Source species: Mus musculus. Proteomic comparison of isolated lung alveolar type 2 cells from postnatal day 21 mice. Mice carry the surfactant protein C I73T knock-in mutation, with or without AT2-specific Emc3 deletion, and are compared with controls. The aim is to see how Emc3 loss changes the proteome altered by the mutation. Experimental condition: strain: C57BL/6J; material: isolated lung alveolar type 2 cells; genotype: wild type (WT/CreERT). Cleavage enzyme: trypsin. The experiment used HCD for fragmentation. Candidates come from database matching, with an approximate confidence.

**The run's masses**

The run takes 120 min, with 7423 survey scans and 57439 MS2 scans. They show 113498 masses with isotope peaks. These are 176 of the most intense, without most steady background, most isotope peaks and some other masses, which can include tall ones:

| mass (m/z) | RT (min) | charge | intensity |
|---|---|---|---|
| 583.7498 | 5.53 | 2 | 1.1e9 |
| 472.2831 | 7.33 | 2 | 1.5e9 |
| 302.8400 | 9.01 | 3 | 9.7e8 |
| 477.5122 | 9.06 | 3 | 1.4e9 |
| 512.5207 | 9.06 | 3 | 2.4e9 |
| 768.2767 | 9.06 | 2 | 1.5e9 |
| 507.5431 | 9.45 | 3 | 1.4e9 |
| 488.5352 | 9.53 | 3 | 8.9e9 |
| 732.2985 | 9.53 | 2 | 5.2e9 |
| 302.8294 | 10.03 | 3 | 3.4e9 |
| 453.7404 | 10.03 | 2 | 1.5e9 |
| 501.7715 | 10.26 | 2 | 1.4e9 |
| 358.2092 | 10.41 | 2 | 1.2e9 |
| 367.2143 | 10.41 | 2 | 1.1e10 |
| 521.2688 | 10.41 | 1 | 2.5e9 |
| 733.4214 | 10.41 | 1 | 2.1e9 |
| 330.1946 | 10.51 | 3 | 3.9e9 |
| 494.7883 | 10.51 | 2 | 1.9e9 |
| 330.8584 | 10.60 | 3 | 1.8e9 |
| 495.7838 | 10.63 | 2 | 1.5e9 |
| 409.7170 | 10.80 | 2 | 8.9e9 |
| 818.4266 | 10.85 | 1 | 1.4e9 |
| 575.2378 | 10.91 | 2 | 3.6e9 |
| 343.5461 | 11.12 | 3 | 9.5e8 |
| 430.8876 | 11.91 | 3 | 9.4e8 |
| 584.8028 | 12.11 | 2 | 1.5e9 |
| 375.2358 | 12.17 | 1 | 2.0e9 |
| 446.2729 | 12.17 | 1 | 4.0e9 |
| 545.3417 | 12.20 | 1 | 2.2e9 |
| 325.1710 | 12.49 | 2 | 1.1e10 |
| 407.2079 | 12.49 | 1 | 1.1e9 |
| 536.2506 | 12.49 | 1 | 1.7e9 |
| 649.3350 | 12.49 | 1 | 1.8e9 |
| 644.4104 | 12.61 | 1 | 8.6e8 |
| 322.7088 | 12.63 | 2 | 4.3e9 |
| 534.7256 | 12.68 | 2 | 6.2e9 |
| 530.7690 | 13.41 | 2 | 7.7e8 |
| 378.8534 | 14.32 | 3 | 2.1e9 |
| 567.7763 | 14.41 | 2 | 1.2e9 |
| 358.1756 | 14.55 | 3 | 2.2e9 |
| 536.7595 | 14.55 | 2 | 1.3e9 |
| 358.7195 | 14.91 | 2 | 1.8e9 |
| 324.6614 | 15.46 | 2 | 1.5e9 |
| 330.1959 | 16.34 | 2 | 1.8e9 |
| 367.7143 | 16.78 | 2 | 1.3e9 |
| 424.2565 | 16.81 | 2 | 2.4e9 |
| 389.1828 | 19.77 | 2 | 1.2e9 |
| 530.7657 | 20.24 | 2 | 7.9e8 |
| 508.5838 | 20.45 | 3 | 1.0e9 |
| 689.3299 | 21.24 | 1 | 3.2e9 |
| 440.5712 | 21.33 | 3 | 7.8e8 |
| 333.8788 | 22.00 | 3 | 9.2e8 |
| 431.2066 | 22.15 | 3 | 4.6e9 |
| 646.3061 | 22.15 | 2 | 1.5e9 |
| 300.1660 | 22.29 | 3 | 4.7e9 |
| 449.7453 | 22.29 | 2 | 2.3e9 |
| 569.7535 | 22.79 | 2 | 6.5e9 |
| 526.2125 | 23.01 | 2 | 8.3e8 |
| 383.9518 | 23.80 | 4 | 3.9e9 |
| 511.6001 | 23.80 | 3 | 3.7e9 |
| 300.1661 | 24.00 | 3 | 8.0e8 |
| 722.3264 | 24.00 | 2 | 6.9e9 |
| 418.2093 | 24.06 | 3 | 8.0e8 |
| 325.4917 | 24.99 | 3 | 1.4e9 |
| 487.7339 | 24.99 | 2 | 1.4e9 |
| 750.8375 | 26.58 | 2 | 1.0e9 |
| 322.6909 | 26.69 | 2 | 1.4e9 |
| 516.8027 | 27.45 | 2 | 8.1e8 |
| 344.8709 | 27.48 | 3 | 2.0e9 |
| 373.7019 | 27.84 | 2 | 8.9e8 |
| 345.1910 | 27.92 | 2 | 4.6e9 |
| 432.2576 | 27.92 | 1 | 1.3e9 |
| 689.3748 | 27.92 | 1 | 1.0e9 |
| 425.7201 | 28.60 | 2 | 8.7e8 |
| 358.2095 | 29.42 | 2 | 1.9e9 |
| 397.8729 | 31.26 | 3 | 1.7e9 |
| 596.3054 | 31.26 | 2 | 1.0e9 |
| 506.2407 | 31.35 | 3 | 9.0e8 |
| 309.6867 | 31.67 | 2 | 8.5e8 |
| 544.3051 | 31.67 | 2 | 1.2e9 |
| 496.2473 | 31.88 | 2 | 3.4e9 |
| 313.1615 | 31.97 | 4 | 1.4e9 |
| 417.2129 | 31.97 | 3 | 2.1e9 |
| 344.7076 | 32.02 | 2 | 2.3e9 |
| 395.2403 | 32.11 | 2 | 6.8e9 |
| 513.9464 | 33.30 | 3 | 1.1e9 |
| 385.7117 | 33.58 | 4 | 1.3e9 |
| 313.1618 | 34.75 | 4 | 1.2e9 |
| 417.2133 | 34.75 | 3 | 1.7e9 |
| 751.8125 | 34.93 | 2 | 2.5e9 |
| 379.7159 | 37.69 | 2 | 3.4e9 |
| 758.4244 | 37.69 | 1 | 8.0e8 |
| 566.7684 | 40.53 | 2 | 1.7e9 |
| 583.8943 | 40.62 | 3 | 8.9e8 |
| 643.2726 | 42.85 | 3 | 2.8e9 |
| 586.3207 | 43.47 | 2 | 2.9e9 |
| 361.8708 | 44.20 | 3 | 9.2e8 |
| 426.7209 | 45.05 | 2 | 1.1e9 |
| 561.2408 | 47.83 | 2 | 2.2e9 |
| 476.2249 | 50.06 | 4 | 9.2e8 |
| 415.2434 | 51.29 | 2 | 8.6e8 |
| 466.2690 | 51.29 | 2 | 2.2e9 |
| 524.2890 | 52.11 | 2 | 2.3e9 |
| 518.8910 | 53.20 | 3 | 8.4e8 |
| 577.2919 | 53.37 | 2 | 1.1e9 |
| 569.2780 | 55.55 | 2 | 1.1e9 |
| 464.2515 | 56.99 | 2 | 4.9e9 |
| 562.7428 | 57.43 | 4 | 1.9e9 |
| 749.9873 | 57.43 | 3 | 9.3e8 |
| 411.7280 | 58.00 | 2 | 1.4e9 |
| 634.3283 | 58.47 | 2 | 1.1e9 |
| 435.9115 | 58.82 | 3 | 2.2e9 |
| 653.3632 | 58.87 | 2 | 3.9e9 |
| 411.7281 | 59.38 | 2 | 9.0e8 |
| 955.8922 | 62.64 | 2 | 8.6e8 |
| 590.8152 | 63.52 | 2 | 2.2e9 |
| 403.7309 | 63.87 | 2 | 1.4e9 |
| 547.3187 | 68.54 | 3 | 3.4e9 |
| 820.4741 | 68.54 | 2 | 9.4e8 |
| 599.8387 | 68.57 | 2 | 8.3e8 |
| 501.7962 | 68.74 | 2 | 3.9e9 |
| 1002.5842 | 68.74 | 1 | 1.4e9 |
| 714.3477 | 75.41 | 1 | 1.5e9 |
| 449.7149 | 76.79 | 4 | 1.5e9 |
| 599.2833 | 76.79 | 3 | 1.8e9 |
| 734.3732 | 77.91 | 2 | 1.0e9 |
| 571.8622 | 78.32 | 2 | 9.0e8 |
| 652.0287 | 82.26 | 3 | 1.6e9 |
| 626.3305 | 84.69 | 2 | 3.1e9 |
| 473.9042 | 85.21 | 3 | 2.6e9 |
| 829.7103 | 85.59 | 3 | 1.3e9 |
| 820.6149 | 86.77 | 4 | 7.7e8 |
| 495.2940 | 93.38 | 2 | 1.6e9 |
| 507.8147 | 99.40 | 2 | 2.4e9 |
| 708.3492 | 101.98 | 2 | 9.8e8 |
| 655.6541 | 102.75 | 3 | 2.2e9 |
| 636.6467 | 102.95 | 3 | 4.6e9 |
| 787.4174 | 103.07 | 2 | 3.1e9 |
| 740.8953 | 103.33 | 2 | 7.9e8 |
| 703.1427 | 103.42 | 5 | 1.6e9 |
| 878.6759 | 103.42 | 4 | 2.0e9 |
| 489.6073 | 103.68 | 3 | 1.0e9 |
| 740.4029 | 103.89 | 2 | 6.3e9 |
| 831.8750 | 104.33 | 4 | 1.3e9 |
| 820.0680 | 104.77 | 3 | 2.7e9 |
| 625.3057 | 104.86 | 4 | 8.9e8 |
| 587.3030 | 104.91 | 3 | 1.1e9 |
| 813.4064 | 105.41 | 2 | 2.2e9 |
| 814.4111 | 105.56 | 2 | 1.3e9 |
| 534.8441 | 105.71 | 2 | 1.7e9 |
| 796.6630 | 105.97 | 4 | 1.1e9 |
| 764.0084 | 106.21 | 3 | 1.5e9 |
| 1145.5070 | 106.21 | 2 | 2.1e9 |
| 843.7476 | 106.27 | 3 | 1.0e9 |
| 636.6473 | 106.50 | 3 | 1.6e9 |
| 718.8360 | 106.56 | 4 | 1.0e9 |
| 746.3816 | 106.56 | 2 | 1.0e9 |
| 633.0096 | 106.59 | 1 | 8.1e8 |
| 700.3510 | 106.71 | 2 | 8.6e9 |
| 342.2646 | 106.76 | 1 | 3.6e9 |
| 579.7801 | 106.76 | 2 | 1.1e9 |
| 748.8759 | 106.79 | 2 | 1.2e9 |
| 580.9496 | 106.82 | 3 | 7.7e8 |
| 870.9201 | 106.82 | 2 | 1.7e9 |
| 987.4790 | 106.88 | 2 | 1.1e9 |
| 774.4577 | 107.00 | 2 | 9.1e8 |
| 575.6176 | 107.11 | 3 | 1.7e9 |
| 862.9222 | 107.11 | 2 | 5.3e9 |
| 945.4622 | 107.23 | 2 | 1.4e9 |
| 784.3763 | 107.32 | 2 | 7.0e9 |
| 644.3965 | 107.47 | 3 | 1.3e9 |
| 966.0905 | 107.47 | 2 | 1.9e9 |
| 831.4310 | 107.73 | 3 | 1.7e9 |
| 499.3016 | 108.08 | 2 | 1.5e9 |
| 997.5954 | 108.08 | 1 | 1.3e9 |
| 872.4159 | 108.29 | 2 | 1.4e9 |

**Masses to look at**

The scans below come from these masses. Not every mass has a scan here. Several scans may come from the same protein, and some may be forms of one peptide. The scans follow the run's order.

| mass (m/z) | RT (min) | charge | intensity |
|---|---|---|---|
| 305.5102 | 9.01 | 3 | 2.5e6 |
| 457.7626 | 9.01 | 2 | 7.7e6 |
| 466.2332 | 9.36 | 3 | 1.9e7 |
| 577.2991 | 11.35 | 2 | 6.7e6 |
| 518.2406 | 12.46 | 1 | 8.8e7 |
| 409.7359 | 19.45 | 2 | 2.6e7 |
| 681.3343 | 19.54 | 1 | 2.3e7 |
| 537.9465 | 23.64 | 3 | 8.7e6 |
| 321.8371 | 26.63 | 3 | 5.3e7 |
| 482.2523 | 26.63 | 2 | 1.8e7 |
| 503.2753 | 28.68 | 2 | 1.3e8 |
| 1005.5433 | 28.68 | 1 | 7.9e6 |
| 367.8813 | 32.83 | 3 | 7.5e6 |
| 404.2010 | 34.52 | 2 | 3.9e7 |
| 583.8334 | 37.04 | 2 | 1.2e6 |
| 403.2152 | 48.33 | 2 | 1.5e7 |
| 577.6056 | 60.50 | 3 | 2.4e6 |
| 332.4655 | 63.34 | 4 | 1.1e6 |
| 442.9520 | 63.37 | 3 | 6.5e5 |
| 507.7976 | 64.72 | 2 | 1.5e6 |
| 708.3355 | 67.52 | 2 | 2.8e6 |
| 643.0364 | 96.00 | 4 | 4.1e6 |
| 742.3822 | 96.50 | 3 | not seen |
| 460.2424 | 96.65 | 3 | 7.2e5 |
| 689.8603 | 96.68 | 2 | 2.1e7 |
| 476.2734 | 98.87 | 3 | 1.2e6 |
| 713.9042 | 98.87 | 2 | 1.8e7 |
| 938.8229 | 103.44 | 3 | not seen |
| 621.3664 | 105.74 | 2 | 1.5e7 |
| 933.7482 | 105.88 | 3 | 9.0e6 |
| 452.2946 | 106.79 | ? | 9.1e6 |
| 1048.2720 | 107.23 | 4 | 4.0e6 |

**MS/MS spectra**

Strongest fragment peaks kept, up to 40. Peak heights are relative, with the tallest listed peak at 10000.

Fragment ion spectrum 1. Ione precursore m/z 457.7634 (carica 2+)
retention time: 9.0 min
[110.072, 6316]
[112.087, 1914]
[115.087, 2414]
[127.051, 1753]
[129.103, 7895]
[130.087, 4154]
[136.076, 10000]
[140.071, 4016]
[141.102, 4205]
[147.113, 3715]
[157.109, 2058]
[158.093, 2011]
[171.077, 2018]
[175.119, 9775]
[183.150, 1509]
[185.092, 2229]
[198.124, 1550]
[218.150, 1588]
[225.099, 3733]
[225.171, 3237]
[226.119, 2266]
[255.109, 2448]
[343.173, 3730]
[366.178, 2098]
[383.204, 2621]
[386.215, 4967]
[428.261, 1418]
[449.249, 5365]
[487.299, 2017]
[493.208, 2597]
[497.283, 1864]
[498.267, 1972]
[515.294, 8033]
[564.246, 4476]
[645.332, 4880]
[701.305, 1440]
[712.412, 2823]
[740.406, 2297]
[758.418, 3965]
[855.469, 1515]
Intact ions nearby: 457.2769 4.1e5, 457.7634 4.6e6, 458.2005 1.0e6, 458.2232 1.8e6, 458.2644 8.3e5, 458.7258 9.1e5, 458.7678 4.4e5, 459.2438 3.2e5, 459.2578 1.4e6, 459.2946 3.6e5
First choice: RISASPQR, almost certain, 99%
Fragment ions:
m/z 112.087: immonium R-17
m/z 157.109: y1-18
m/z 158.093: y1-17
m/z 175.119: y1
m/z 383.204: y3-17
m/z 428.261: b4
m/z 449.249: prec-17(2+)
m/z 487.299: a5
m/z 497.283: b5-18
m/z 498.267: b5-17
m/z 515.294: b5
m/z 645.332: y6
m/z 712.412: a7
m/z 740.406: b7
m/z 758.418: y7

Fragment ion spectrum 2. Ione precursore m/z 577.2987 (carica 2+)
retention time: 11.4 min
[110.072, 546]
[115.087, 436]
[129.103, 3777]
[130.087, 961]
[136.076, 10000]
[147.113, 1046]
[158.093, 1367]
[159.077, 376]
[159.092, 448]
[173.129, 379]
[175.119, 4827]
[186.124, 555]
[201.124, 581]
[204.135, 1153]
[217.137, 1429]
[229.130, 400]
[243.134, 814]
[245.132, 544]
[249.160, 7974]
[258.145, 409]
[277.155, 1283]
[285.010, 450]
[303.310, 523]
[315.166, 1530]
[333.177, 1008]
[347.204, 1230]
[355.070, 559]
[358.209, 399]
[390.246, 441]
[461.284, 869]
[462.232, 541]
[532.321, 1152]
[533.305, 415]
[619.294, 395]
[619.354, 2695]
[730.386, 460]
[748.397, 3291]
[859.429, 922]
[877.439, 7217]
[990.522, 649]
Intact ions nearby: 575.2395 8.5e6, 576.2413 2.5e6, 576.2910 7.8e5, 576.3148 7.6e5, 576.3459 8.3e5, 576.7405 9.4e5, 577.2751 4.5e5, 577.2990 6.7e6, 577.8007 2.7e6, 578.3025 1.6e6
First choice: YIEESAASKR, almost certain, 99%
Fragment ions:
m/z 136.076: immonium Y
m/z 158.093: y1-17
m/z 159.077: int. SA
m/z 175.119: y1
m/z 243.134: int. IE
m/z 249.160: a2
m/z 277.155: b2
m/z 358.209: int. AASK
m/z 390.246: y3
m/z 461.284: y4
m/z 532.321: y5
m/z 619.354: y6
m/z 730.386: y7-18
m/z 748.397: y7
m/z 859.429: y8-18
m/z 877.439: y8
m/z 990.522: y9

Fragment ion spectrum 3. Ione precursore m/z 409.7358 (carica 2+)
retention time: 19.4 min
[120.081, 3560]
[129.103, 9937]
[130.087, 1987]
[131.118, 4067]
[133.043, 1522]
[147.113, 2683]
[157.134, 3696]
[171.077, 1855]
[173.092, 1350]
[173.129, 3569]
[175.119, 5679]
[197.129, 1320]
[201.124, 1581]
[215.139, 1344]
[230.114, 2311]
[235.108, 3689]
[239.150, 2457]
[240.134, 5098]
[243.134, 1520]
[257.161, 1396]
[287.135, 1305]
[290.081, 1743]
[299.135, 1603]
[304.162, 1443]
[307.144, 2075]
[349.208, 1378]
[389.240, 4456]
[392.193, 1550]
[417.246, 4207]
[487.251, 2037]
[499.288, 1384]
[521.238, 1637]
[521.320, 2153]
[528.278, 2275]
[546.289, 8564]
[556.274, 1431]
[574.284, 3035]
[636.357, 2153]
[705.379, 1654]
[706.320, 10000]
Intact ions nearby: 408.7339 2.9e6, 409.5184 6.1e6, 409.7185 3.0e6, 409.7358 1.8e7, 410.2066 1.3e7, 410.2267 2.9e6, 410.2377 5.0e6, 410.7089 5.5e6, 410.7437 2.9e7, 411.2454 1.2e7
First choice: ISTQKEI, highly likely, 85%
Fragment ions:
m/z 173.129: a2
m/z 201.124: b2
m/z 243.134: y2-18
m/z 389.240: y3
m/z 499.288: y4-18
m/z 705.379: y6

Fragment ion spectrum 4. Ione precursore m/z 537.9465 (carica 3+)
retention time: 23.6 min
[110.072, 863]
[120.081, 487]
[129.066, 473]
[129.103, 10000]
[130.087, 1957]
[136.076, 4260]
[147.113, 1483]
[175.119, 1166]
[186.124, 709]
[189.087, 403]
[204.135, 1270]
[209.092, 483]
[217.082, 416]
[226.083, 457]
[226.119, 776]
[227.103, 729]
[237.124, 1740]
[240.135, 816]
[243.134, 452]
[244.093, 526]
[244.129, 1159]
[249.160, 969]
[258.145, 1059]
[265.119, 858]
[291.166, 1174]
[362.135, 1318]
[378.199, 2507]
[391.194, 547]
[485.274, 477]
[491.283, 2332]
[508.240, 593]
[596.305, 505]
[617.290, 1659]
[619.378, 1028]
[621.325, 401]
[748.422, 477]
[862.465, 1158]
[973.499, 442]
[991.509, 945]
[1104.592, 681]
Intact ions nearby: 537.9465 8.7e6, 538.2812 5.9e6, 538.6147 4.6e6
First choice: KDTYLENEKLSSGK, almost certain, 99%
Fragment ions:
m/z 129.103: y1-18
m/z 130.087: y1-17
m/z 136.076: immonium Y
m/z 147.113: y1
m/z 186.124: y2-18
m/z 189.087: int. DT-28
m/z 204.135: y2
m/z 217.082: int. DT
m/z 226.083: int. EN-18
m/z 226.119: b2-18
m/z 227.103: b2-17
m/z 237.124: int. TY-28
m/z 240.135: int. EK-18
m/z 243.134: int. LE
m/z 244.093: int. EN
m/z 244.129: b2
m/z 258.145: int. EK
m/z 265.119: int. TY
m/z 291.166: y3
m/z 378.199: y4
m/z 485.274: int. NEKL
m/z 491.283: y5
m/z 508.240: b4
m/z 619.378: y6
m/z 621.325: b5
m/z 748.422: y7
m/z 862.465: y8
m/z 973.499: y9-18
m/z 991.509: y9
m/z 1104.592: y10

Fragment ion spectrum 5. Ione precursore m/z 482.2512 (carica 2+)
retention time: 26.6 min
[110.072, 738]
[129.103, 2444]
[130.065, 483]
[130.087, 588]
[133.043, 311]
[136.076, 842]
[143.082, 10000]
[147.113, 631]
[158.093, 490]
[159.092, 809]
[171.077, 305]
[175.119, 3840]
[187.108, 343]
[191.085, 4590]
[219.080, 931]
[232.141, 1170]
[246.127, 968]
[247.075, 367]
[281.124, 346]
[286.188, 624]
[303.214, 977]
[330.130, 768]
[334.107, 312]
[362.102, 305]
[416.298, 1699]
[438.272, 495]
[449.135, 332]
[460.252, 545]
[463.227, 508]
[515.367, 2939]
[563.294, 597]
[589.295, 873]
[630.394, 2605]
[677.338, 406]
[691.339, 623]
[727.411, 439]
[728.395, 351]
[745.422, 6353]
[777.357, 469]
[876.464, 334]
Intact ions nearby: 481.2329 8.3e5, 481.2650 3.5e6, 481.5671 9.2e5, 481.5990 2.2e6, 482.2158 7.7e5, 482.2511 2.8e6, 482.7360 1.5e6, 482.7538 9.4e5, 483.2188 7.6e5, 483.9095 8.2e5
First choice: SMDDVIKR, almost certain, 99%
Fragment ions:
m/z 158.093: y1-17
m/z 175.119: y1
m/z 191.085: a2
m/z 219.080: b2
m/z 247.075: int. MD
m/z 286.188: y2-17
m/z 303.214: y2
m/z 330.130: int. DDV
m/z 334.107: b3
m/z 362.102: int. MDD
m/z 416.298: y3
m/z 449.135: b4
m/z 515.367: y4
m/z 630.394: y5
m/z 727.411: y6-18
m/z 728.395: y6-17
m/z 745.422: y6
m/z 876.464: y7

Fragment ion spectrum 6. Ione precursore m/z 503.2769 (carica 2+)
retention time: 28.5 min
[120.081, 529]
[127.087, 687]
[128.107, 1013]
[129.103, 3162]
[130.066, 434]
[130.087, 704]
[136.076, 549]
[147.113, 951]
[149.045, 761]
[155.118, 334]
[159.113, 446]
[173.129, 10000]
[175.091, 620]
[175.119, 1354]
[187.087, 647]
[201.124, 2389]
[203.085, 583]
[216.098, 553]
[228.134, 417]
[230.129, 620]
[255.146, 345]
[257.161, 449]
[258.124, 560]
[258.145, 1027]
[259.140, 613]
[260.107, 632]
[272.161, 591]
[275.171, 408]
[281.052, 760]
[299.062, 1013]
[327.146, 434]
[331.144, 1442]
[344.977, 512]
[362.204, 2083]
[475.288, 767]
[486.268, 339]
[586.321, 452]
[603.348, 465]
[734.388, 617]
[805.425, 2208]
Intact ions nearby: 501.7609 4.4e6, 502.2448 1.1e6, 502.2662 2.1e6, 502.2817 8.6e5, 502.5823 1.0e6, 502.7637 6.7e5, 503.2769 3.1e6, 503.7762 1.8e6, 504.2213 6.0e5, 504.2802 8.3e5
First choice: TVAMQISQK, almost certain, 99%
Fragment ions:
m/z 129.103: y1-18
m/z 130.087: y1-17
m/z 147.113: y1
m/z 173.129: a2
m/z 175.091: int. AM-28
m/z 201.124: b2
m/z 203.085: int. AM
m/z 216.098: int. SQ
m/z 257.161: y2-18
m/z 258.145: y2-17
m/z 260.107: int. MQ
m/z 272.161: b3
m/z 275.171: y2
m/z 331.144: int. AMQ
m/z 362.204: y3
m/z 475.288: y4
m/z 586.321: y5-17
m/z 603.348: y5
m/z 734.388: y6
m/z 805.425: y7

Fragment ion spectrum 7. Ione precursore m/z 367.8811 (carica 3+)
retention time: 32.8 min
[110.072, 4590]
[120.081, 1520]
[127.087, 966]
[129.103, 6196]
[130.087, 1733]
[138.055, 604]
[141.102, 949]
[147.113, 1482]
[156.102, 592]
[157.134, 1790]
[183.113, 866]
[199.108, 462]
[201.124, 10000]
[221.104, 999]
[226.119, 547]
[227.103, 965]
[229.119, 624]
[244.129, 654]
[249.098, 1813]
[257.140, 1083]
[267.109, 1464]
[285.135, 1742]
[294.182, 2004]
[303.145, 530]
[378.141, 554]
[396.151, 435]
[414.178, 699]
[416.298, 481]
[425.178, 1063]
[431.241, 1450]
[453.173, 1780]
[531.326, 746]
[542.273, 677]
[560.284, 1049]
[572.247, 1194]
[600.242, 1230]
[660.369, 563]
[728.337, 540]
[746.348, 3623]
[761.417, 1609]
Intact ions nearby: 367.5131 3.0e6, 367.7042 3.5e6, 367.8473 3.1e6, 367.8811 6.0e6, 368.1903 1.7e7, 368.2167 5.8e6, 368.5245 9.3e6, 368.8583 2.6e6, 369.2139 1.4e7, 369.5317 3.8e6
First choice: ALGVTEDRLK, highly likely, 90%
Fragment ions:
m/z 129.103: y1-18
m/z 130.087: y1-17
m/z 147.113: y1
m/z 157.134: a2
m/z 416.298: y3
m/z 531.326: y4
m/z 660.369: y5
m/z 761.417: y6

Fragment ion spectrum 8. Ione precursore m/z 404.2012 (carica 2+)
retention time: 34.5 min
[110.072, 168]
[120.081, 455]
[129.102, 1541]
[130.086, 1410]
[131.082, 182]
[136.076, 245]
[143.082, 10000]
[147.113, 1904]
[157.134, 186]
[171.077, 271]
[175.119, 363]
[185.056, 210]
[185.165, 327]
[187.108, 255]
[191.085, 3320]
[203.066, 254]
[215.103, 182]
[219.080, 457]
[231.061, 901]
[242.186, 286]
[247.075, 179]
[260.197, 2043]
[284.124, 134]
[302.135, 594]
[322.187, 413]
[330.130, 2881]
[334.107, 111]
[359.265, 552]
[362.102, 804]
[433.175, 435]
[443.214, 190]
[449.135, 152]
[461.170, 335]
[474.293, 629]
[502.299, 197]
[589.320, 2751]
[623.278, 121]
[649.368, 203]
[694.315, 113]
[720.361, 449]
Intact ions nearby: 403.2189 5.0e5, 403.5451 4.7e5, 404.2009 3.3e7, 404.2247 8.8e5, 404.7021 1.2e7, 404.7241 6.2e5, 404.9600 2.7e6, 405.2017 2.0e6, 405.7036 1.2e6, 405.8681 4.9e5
Compared with scan 5, the neutral mass is about 156.10 Da lighter. Recurring here: scan 5's b2, b3 and b4. Moved by the same mass: that scan's y2 to 147.113 (y1 here), y3 to 260.197 (y2 here), y4 to 359.265 (y3 here), y5 to 474.293 (y4 here), y6 to 589.320 (y5 here).
First choice: SMDDVIK, almost certain, 99%
Fragment ions:
m/z 129.102: y1-18
m/z 130.086: y1-17
m/z 147.113: y1
m/z 191.085: a2
m/z 219.080: b2
m/z 242.186: y2-18
m/z 260.197: y2
m/z 330.130: int. DDV
m/z 334.107: b3
m/z 359.265: y3
m/z 362.102: int. MDD
m/z 443.214: int. DDVI
m/z 449.135: b4
m/z 461.170: int. MDDV
m/z 474.293: y4
m/z 589.320: y5
m/z 720.361: y6

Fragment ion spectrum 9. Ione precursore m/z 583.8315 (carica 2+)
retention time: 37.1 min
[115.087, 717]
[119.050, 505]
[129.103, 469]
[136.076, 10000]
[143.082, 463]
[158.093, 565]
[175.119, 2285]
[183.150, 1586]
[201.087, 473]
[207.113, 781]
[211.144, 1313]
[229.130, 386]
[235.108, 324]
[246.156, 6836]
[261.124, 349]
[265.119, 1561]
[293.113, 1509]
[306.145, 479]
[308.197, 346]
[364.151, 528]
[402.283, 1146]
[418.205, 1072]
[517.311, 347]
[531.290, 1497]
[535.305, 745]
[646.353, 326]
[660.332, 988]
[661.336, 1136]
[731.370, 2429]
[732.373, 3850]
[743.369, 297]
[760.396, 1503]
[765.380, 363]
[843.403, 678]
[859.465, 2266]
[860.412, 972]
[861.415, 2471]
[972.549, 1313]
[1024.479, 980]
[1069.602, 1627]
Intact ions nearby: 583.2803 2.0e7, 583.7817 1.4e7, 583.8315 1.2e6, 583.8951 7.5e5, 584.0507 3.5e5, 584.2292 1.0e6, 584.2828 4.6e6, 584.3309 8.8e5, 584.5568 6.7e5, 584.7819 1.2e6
First choice: PPLVNEDVKR, almost certain, 99%
Fragment ions:
m/z 158.093: y1-17
m/z 175.119: y1
m/z 308.197: b3
m/z 402.283: y3
m/z 517.311: y4
m/z 535.305: y9(2+)
m/z 646.353: y5
m/z 743.369: y6-17
m/z 760.396: y6
m/z 765.380: b7
m/z 859.465: y7
m/z 972.549: y8
m/z 1069.602: y9

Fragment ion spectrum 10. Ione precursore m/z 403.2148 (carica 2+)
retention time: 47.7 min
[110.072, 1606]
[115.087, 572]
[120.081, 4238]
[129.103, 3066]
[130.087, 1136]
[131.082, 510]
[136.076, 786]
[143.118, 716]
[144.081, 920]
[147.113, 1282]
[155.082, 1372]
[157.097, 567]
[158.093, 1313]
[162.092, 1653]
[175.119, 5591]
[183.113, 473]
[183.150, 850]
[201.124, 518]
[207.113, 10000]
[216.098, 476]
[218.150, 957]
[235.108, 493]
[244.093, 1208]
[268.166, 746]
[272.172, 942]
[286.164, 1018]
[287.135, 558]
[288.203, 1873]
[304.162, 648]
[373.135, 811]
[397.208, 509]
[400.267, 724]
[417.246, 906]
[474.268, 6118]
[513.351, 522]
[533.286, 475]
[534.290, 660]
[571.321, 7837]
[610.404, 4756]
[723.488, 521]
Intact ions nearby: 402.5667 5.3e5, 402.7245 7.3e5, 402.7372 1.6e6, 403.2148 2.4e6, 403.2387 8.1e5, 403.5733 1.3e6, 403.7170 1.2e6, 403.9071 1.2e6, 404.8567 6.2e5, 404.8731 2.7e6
First choice: SFPGIER, almost certain, 98%
Fragment ions:
m/z 120.081: immonium F
m/z 155.082: int. PG
m/z 158.093: y1-17
m/z 175.119: y1
m/z 207.113: a2
m/z 235.108: b2
m/z 268.166: int. PGI
m/z 286.164: y5(2+)
m/z 287.135: y2-17
m/z 304.162: y2
m/z 397.208: int. PGIE
m/z 417.246: y3
m/z 474.268: y4
m/z 571.321: y5

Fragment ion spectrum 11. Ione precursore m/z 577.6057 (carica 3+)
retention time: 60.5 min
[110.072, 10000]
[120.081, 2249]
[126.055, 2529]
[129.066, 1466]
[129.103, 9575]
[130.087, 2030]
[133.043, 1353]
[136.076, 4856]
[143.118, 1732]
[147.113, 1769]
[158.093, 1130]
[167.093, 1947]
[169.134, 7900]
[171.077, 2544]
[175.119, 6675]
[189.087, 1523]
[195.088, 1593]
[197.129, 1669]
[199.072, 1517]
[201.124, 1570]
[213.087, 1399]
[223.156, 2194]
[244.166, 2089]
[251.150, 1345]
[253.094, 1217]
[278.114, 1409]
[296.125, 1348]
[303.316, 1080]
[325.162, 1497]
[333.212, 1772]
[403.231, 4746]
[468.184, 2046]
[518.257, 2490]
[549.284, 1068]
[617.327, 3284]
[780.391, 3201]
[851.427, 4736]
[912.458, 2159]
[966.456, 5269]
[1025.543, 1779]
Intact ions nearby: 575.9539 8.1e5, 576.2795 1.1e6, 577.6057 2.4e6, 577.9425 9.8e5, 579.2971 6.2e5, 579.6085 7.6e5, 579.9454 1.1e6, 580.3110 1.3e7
First choice: ESPVSAGHDAYVDLDR, highly likely, 90%
Fragment ions:
m/z 110.072: immonium H
m/z 129.066: int. AG
m/z 136.076: immonium Y
m/z 158.093: y1-17
m/z 167.093: int. GH-28
m/z 169.134: int. PV-28
m/z 175.119: y1
m/z 189.087: a2
m/z 195.088: int. GH
m/z 197.129: int. PV
m/z 199.072: b2-18
m/z 253.094: int. HD
m/z 296.125: b3-18
m/z 403.231: y3
m/z 518.257: y4
m/z 617.327: y5
m/z 780.391: y6
m/z 851.427: y7
m/z 966.456: y8

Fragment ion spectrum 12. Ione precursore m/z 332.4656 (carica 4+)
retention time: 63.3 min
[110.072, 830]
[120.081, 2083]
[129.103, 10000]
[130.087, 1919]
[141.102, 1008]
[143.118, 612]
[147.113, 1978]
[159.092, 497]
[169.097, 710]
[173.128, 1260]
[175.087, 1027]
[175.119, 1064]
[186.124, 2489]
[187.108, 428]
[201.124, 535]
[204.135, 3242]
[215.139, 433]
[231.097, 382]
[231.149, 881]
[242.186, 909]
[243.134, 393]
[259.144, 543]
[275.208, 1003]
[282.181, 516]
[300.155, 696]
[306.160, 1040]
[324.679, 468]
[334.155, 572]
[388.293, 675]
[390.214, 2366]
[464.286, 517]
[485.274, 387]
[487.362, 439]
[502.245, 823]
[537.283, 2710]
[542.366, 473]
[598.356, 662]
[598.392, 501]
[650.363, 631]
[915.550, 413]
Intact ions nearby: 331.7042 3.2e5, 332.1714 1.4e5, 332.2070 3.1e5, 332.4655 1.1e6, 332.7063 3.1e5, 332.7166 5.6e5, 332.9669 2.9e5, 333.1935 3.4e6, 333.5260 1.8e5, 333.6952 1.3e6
First choice: IGKIEGLEVLKK, almost certain, 99%
Fragment ions:
m/z 129.103: y1-18
m/z 130.087: y1-17
m/z 141.102: b3-18(2+)
m/z 143.118: a2
m/z 147.113: y1
m/z 275.208: y2
m/z 282.181: b3-17
m/z 300.155: int. IEG
m/z 388.293: y3
m/z 487.362: y4
m/z 598.356: b6
m/z 598.392: y5-18
m/z 915.550: y8

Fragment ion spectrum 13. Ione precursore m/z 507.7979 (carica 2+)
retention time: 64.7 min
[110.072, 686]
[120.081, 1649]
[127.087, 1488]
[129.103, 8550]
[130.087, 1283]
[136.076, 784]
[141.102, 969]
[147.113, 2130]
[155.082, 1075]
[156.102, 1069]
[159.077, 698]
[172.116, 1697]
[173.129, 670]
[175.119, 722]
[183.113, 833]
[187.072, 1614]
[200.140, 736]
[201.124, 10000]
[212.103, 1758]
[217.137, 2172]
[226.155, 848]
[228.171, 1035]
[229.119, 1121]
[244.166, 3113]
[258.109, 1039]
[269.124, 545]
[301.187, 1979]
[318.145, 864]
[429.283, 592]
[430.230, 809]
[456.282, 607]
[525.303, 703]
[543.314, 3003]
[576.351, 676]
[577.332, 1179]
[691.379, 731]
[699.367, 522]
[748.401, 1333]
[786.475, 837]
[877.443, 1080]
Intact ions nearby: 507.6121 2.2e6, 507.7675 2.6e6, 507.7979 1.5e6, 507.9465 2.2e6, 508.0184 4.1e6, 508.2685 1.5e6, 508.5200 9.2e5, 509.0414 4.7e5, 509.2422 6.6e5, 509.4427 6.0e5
First choice: DISDVKIPK, about even, 60%
Fragment ions:
m/z 129.103: y1-18
m/z 130.087: y1-17
m/z 147.113: y1
m/z 201.124: a2
m/z 226.155: y2-18
m/z 229.119: b2
m/z 244.166: y2
m/z 430.230: int. SDVK
m/z 456.282: int. DVKI
m/z 786.475: y7

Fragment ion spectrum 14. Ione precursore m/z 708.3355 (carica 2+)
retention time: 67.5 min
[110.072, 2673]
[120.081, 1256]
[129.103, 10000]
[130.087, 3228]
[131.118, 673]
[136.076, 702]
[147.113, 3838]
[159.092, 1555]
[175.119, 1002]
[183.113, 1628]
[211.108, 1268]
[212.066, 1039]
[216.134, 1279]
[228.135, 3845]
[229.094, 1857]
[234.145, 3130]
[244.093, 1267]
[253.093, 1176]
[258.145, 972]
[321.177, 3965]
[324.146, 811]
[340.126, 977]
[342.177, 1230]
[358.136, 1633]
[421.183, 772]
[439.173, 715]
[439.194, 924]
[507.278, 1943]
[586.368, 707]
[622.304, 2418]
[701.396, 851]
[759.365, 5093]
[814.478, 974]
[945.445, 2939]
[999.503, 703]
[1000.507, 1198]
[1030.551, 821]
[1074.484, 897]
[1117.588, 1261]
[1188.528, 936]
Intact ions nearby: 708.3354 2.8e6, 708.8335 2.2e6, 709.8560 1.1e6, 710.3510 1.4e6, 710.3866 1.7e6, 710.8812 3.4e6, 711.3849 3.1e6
First choice: INNEWHDSVSSK, almost certain, 99%
Fragment ions:
m/z 110.072: immonium H
m/z 129.103: y1-18
m/z 130.087: y1-17
m/z 147.113: y1
m/z 159.092: immonium W
m/z 211.108: b2-17
m/z 216.134: y2-18
m/z 228.135: b2
m/z 229.094: int. NN
m/z 234.145: y2
m/z 244.093: int. NE
m/z 253.093: int. HD
m/z 321.177: y3
m/z 324.146: int. WH
m/z 340.126: int. HDS
m/z 342.177: b3
m/z 358.136: int. NNE
m/z 439.173: int. WHD
m/z 439.194: int. HDSV
m/z 507.278: y5
m/z 622.304: y6
m/z 759.365: y7
m/z 945.445: y8
m/z 1074.484: y9
m/z 1188.528: y10

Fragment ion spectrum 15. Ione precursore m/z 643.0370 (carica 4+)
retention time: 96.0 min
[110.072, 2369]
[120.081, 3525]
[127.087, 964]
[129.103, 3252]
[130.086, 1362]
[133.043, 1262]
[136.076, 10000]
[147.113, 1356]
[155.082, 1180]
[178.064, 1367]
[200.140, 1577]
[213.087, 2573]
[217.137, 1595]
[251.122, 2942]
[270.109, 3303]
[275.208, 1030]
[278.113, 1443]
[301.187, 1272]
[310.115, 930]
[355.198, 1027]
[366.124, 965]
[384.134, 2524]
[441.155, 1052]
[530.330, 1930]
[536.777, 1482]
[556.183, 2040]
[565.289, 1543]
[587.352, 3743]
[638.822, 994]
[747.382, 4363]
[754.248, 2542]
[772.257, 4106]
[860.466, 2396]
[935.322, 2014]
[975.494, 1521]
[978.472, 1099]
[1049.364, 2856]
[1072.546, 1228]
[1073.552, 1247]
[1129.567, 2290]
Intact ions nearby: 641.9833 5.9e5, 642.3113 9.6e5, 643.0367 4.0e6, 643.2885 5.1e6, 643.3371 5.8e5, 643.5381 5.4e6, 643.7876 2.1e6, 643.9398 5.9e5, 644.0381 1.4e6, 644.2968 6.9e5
First choice: DMHGDSEYNIMFGPDIC[+57.0215]GPGTKK, almost certain, 99%
Fragment ions:
m/z 110.072: immonium H
m/z 120.081: immonium F
m/z 127.087: int. GP-28
m/z 129.103: y1-18
m/z 130.086: y1-17
m/z 133.043: immonium C(cam)
m/z 136.076: immonium Y
m/z 147.113: y1
m/z 155.082: int. GP
m/z 213.087: int. PD
m/z 270.109: int. GPD
m/z 275.208: y2
m/z 278.113: int. YN
m/z 310.115: int. HGD
m/z 366.124: b3-18
m/z 384.134: b3
m/z 441.155: b4
m/z 530.330: y5
m/z 536.777: y10(2+)
m/z 556.183: b5
m/z 565.289: y11(2+)
m/z 587.352: y6
m/z 638.822: y12(2+)
m/z 747.382: y7
m/z 754.248: b7-18
m/z 772.257: b7
m/z 860.466: y8
m/z 935.322: b8
m/z 975.494: y9
m/z 1049.364: b9
m/z 1072.546: y10
m/z 1073.552: y10 iso1
m/z 1129.567: y11

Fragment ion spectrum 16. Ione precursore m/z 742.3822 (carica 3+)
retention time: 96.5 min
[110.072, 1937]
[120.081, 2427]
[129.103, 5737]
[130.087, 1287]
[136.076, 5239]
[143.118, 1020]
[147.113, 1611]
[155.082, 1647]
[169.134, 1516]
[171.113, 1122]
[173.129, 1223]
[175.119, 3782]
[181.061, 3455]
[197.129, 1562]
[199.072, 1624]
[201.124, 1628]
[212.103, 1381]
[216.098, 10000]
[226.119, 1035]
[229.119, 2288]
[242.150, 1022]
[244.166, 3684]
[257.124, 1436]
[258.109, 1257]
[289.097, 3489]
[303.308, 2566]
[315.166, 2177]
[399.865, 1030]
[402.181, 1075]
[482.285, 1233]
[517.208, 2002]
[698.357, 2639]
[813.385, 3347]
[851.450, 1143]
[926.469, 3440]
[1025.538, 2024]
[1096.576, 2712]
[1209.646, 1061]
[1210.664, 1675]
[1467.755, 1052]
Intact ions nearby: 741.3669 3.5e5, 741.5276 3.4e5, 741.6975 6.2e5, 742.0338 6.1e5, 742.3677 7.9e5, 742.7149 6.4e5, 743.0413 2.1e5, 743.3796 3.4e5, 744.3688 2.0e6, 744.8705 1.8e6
First choice: SQVTSQQQELAVLDSELGHR, almost certain, 99%
Fragment ions:
m/z 110.072: immonium H
m/z 175.119: y1
m/z 199.072: b2-17
m/z 216.098: b2
m/z 315.166: b3
m/z 482.285: y4
m/z 698.357: y6
m/z 813.385: y7
m/z 926.469: y8
m/z 1025.538: y9
m/z 1096.576: y10

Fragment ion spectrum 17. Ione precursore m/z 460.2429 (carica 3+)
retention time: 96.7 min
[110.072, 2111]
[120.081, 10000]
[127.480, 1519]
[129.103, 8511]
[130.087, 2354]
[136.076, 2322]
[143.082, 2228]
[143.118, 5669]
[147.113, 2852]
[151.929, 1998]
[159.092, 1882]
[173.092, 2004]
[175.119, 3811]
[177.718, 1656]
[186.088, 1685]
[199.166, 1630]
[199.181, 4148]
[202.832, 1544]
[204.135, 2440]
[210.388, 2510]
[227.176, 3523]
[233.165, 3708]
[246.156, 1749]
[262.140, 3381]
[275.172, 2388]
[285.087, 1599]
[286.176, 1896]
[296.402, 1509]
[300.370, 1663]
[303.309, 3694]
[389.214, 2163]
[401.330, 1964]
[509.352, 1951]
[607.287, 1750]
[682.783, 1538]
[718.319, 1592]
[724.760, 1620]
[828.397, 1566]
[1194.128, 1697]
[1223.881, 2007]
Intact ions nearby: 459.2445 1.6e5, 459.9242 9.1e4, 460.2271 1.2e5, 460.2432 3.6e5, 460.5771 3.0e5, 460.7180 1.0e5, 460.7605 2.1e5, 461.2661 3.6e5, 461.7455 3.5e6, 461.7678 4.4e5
First choice: LLLATMESMNAGK, almost certain, 99%
Fragment ions:
m/z 129.103: y1-18
m/z 130.087: y1-17
m/z 147.113: y1
m/z 199.181: a2
m/z 204.135: y2
m/z 227.176: b2
m/z 275.172: y3
m/z 286.176: int. LAT
m/z 389.214: y4
m/z 607.287: y6
m/z 718.319: y7-18

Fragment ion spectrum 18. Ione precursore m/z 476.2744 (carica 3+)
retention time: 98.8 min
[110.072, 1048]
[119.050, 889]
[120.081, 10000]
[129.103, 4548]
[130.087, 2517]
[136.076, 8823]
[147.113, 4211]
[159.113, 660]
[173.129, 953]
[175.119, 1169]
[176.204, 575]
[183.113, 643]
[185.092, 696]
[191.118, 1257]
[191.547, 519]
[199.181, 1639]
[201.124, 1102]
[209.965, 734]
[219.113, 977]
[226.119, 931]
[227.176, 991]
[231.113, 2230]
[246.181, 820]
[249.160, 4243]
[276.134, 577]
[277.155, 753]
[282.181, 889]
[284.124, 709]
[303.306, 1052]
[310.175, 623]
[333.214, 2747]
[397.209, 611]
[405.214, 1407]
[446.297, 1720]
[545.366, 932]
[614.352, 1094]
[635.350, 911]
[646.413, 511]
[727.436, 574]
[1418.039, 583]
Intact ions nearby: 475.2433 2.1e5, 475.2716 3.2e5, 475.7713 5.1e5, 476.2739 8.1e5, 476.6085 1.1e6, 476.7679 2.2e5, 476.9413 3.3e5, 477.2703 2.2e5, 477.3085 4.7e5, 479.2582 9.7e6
First choice: YIQFQTTVISVK, highly likely, 90%
Fragment ions:
m/z 120.081: immonium F
m/z 129.103: y1-18
m/z 130.087: y1-17
m/z 136.076: immonium Y
m/z 147.113: y1
m/z 173.129: int. TV-28
m/z 183.113: int. TV-18
m/z 201.124: int. TV
m/z 246.181: y2
m/z 249.160: a2
m/z 276.134: int. QF
m/z 277.155: b2
m/z 333.214: y3
m/z 405.214: b3
m/z 446.297: y4
m/z 545.366: y5
m/z 646.413: y6

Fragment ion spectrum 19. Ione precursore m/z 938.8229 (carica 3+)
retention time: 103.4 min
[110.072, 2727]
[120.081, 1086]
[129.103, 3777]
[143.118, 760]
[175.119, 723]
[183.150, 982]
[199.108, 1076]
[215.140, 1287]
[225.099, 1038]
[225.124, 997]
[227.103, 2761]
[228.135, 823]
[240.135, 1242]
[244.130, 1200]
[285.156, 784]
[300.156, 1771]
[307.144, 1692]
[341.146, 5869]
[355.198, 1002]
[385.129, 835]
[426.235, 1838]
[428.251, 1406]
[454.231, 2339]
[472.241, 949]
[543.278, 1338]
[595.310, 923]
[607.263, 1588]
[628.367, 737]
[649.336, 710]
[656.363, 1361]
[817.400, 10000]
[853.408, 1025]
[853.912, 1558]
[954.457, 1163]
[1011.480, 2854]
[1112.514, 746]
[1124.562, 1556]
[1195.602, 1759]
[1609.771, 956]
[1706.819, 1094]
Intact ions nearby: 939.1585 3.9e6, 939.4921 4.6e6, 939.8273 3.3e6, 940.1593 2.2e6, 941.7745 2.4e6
First choice: ELGLNPEKVNINGGAIALGHPLGASGC[+57.0215]R, highly likely, 90%
Fragment ions:
m/z 110.072: immonium H
m/z 175.119: y1
m/z 215.140: a2
m/z 225.124: b2-18
m/z 285.156: int. GLN
m/z 300.156: b3
m/z 341.146: int. NPE
m/z 355.198: int. PEK
m/z 426.235: int. PLGAS
m/z 454.231: int. LNPE
m/z 607.263: y6
m/z 817.400: y8
m/z 954.457: y9
m/z 1011.480: y10
m/z 1124.562: y11
m/z 1195.602: y12

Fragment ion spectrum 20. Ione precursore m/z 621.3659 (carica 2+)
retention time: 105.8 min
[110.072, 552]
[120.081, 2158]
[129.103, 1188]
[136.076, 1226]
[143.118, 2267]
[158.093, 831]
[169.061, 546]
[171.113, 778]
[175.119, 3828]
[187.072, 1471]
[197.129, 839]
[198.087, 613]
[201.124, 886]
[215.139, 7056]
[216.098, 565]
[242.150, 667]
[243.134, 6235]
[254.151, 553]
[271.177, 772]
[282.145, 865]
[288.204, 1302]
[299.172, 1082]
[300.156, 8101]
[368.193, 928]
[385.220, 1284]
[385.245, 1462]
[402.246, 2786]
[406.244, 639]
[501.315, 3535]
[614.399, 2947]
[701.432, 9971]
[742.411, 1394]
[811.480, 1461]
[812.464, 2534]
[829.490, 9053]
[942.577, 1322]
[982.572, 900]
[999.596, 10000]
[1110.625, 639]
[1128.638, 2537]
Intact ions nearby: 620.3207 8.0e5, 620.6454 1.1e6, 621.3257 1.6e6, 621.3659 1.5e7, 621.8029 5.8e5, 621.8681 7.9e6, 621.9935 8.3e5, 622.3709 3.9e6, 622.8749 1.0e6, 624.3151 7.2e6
First choice: IEGLQSLVNLR, almost certain, 99%
Fragment ions:
m/z 143.118: int. GL-28
m/z 158.093: y1-17
m/z 169.061: int. EG-18
m/z 171.113: int. GL
m/z 175.119: y1
m/z 187.072: int. EG
m/z 198.087: int. QS-18
m/z 201.124: int. SL
m/z 215.139: a2
m/z 216.098: int. QS
m/z 242.150: int. LQ
m/z 243.134: b2
m/z 271.177: y2-17
m/z 282.145: b3-18
m/z 288.204: y2
m/z 299.172: int. GLQ
m/z 300.156: b3
m/z 385.220: y3-17
m/z 402.246: y3
m/z 406.244: y7-18(2+)
m/z 501.315: y4
m/z 614.399: y5
m/z 701.432: y6
m/z 811.480: y7-18
m/z 812.464: y7-17
m/z 829.490: y7
m/z 942.577: y8
m/z 982.572: y9-17
m/z 999.596: y9
m/z 1110.625: y10-18
m/z 1128.638: y10

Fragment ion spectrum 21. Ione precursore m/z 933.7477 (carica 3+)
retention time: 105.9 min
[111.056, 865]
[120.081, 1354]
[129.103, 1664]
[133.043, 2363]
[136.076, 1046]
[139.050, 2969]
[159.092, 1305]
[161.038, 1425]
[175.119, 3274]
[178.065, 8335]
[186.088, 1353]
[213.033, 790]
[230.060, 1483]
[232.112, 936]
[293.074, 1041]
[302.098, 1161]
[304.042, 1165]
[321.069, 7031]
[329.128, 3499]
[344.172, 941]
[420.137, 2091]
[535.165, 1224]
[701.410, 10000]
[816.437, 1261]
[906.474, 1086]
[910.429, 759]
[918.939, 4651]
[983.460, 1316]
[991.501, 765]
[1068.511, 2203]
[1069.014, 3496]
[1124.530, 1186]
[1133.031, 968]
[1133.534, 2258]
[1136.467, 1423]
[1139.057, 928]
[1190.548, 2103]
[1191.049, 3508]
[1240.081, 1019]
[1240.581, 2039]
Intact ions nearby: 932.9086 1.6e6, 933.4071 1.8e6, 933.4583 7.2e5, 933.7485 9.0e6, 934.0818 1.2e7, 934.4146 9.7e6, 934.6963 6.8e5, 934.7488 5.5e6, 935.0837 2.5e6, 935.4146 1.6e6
First choice: C[+57.0215]C[+57.0215]VDEGLEPTC[+57.0215]FERTEDIGGLWR, highly likely, 90%
Fragment ions:
m/z 120.081: immonium F
m/z 133.043: a1
m/z 159.092: immonium W
m/z 175.119: y1
m/z 293.074: a2
m/z 302.098: int. DEG
m/z 321.069: b2
m/z 344.172: y2-17
m/z 420.137: b3
m/z 535.165: b4
m/z 701.410: y6
m/z 816.437: y7
m/z 910.429: y15-17(2+)
m/z 918.939: y15(2+)
m/z 983.460: y16(2+)
m/z 1068.511: y18(2+)
m/z 1069.014: y18(2+) iso1
m/z 1124.530: y19-17(2+)
m/z 1133.031: y19(2+)
m/z 1133.534: y19(2+) iso1
m/z 1190.548: y20(2+)
m/z 1191.049: y20(2+) iso1
m/z 1240.081: y21(2+)
m/z 1240.581: y21(2+) iso1

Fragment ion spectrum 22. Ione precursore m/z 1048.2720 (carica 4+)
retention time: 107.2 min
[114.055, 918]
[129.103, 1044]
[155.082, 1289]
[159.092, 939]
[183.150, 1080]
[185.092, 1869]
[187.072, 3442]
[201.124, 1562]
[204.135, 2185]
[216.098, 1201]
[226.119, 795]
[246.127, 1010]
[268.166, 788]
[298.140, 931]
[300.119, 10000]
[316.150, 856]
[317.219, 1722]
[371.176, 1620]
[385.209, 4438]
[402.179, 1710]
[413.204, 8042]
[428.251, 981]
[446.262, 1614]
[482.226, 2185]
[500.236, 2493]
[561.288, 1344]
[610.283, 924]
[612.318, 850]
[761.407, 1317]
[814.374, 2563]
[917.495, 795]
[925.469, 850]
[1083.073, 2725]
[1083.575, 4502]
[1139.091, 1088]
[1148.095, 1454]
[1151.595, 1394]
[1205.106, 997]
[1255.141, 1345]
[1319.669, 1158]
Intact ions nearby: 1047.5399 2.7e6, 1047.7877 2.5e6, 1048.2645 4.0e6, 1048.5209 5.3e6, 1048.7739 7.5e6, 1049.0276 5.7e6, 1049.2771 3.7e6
First choice: [+42.0106]-AADISQWAGPLC[+57.0215]LQEVDEPPQHALRVDYAGVTVDELGK, highly likely, 90%
Fragment ions:
m/z 114.055: b1
m/z 129.103: y1-18
m/z 155.082: int. GP
m/z 159.092: immonium W
m/z 185.092: b2
m/z 187.072: int. AD
m/z 201.124: int. IS
m/z 204.135: y2
m/z 216.098: int. SQ
m/z 226.119: int. PQ
m/z 268.166: int. GPL
m/z 298.140: int. DIS-18
m/z 300.119: b3
m/z 316.150: int. DIS
m/z 317.219: y3
m/z 371.176: int. PLC[+57.0215]
m/z 385.209: a4
m/z 402.179: int. SQW
m/z 413.204: b4
m/z 428.251: y4-18
m/z 446.262: y4
m/z 482.226: b5-18
m/z 500.236: b5
m/z 561.288: y5
m/z 610.283: b6-18
m/z 612.318: int. PLC[+57.0215]LQ
m/z 761.407: y7
m/z 814.374: b7
m/z 917.495: y9
m/z 1083.073: y20(2+)
m/z 1083.575: y20(2+) iso1
m/z 1139.091: y21-17(2+)
m/z 1151.595: y11
m/z 1205.106: y22(2+)

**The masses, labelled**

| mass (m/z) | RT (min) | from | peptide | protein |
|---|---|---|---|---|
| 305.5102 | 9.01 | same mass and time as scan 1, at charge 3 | RISASPQR | Dnpep |
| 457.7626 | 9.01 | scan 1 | RISASPQR | Dnpep |
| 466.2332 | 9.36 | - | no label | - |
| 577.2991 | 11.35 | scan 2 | YIEESAASKR | Letm1 |
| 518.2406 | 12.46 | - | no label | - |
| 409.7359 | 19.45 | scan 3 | ISTQKEI | Cav1 |
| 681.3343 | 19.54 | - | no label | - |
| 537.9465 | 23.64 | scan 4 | KDTYLENEKLSSGK | Rpn1 |
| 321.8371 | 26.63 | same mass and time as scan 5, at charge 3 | SMDDVIKR | Aldh1a7 |
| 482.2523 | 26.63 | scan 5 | SMDDVIKR | Aldh1a7 |
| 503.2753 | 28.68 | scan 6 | TVAMQISQK | Aldh1a7 |
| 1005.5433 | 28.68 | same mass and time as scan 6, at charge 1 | TVAMQISQK | Aldh1a7 |
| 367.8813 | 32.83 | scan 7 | ALGVTEDRLK | Letm1 |
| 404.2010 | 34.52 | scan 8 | SMDDVIK | Aldh1a7 |
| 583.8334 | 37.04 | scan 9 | PPLVNEDVKR | Rpn1 |
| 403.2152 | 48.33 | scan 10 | SFPGIER | Fmo2 |
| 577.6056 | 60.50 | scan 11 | ESPVSAGHDAYVDLDR | Hook3 |
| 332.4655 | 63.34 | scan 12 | IGKIEGLEVLKK | Ppp1r7 |
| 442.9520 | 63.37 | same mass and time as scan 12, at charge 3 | IGKIEGLEVLKK | Ppp1r7 |
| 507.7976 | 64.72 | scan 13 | DISDVKIPK (uncertain) | Rpl6, if the peptide is right |
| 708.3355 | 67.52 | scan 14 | INNEWHDSVSSK | Aldh1a7 |
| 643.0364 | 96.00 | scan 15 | DMHGDSEYNIMFGPDIC[+57.0215]GPGTKK | Calr |
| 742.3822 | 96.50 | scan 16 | SQVTSQQQELAVLDSELGHR | Cntrl |
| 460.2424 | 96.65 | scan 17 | LLLATMESMNAGK | Aldh1a7 |
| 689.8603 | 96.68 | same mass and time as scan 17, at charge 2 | LLLATMESMNAGK | Aldh1a7 |
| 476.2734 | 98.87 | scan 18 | YIQFQTTVISVK | Fmo2 |
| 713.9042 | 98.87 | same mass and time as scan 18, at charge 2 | YIQFQTTVISVK | Fmo2 |
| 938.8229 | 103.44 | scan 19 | ELGLNPEKVNINGGAIALGHPLGASGC[+57.0215]R | a variant or close relative of Acat2 |
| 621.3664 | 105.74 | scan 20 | IEGLQSLVNLR | Ppp1r7 |
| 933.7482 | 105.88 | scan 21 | C[+57.0215]C[+57.0215]VDEGLEPTC[+57.0215]FERTEDIGGLWR | Fmo2 |
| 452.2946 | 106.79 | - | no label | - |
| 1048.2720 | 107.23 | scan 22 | [+42.0106]-AADISQWAGPLC[+57.0215]LQEVDEPPQHALRVDYAGVTVDELGK | Pebp1 |

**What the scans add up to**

- Scans 2 and 7: 2 peptides of Mitochondrial proton/calcium exchanger protein (Letm1, Q9Z2I0). These scans cover residues 385-394 and 597-606 of its 738 residues.
- Scans 4 and 9: 2 peptides of Dolichyl-diphosphooligosaccharide--protein glycosyltransferase subunit 1 (Rpn1, Q91YQ5). These scans cover residues 30-39 and 580-593 of its 608 residues.
- Scans 5, 6, 8, 14 and 17: 5 peptides of Aldehyde dehydrogenase, cytosolic 1 (Aldh1a7, O35945). These scans cover residues 25-36, 101-113, 413-420 and 491-499 of its 501 residues.
- Scans 10, 18 and 21: 3 peptides of Dimethylaniline monooxygenase [N-oxide-forming] 2 (Fmo2, Q8K2I3). These scans cover residues 20-42, 103-114 and 159-165 of its 535 residues.
- Scans 12 and 20: 2 peptides of Protein phosphatase 1 regulatory subunit 7 (Ppp1r7, Q3UM45). These scans cover residues 89-100 and 246-256 of its 361 residues.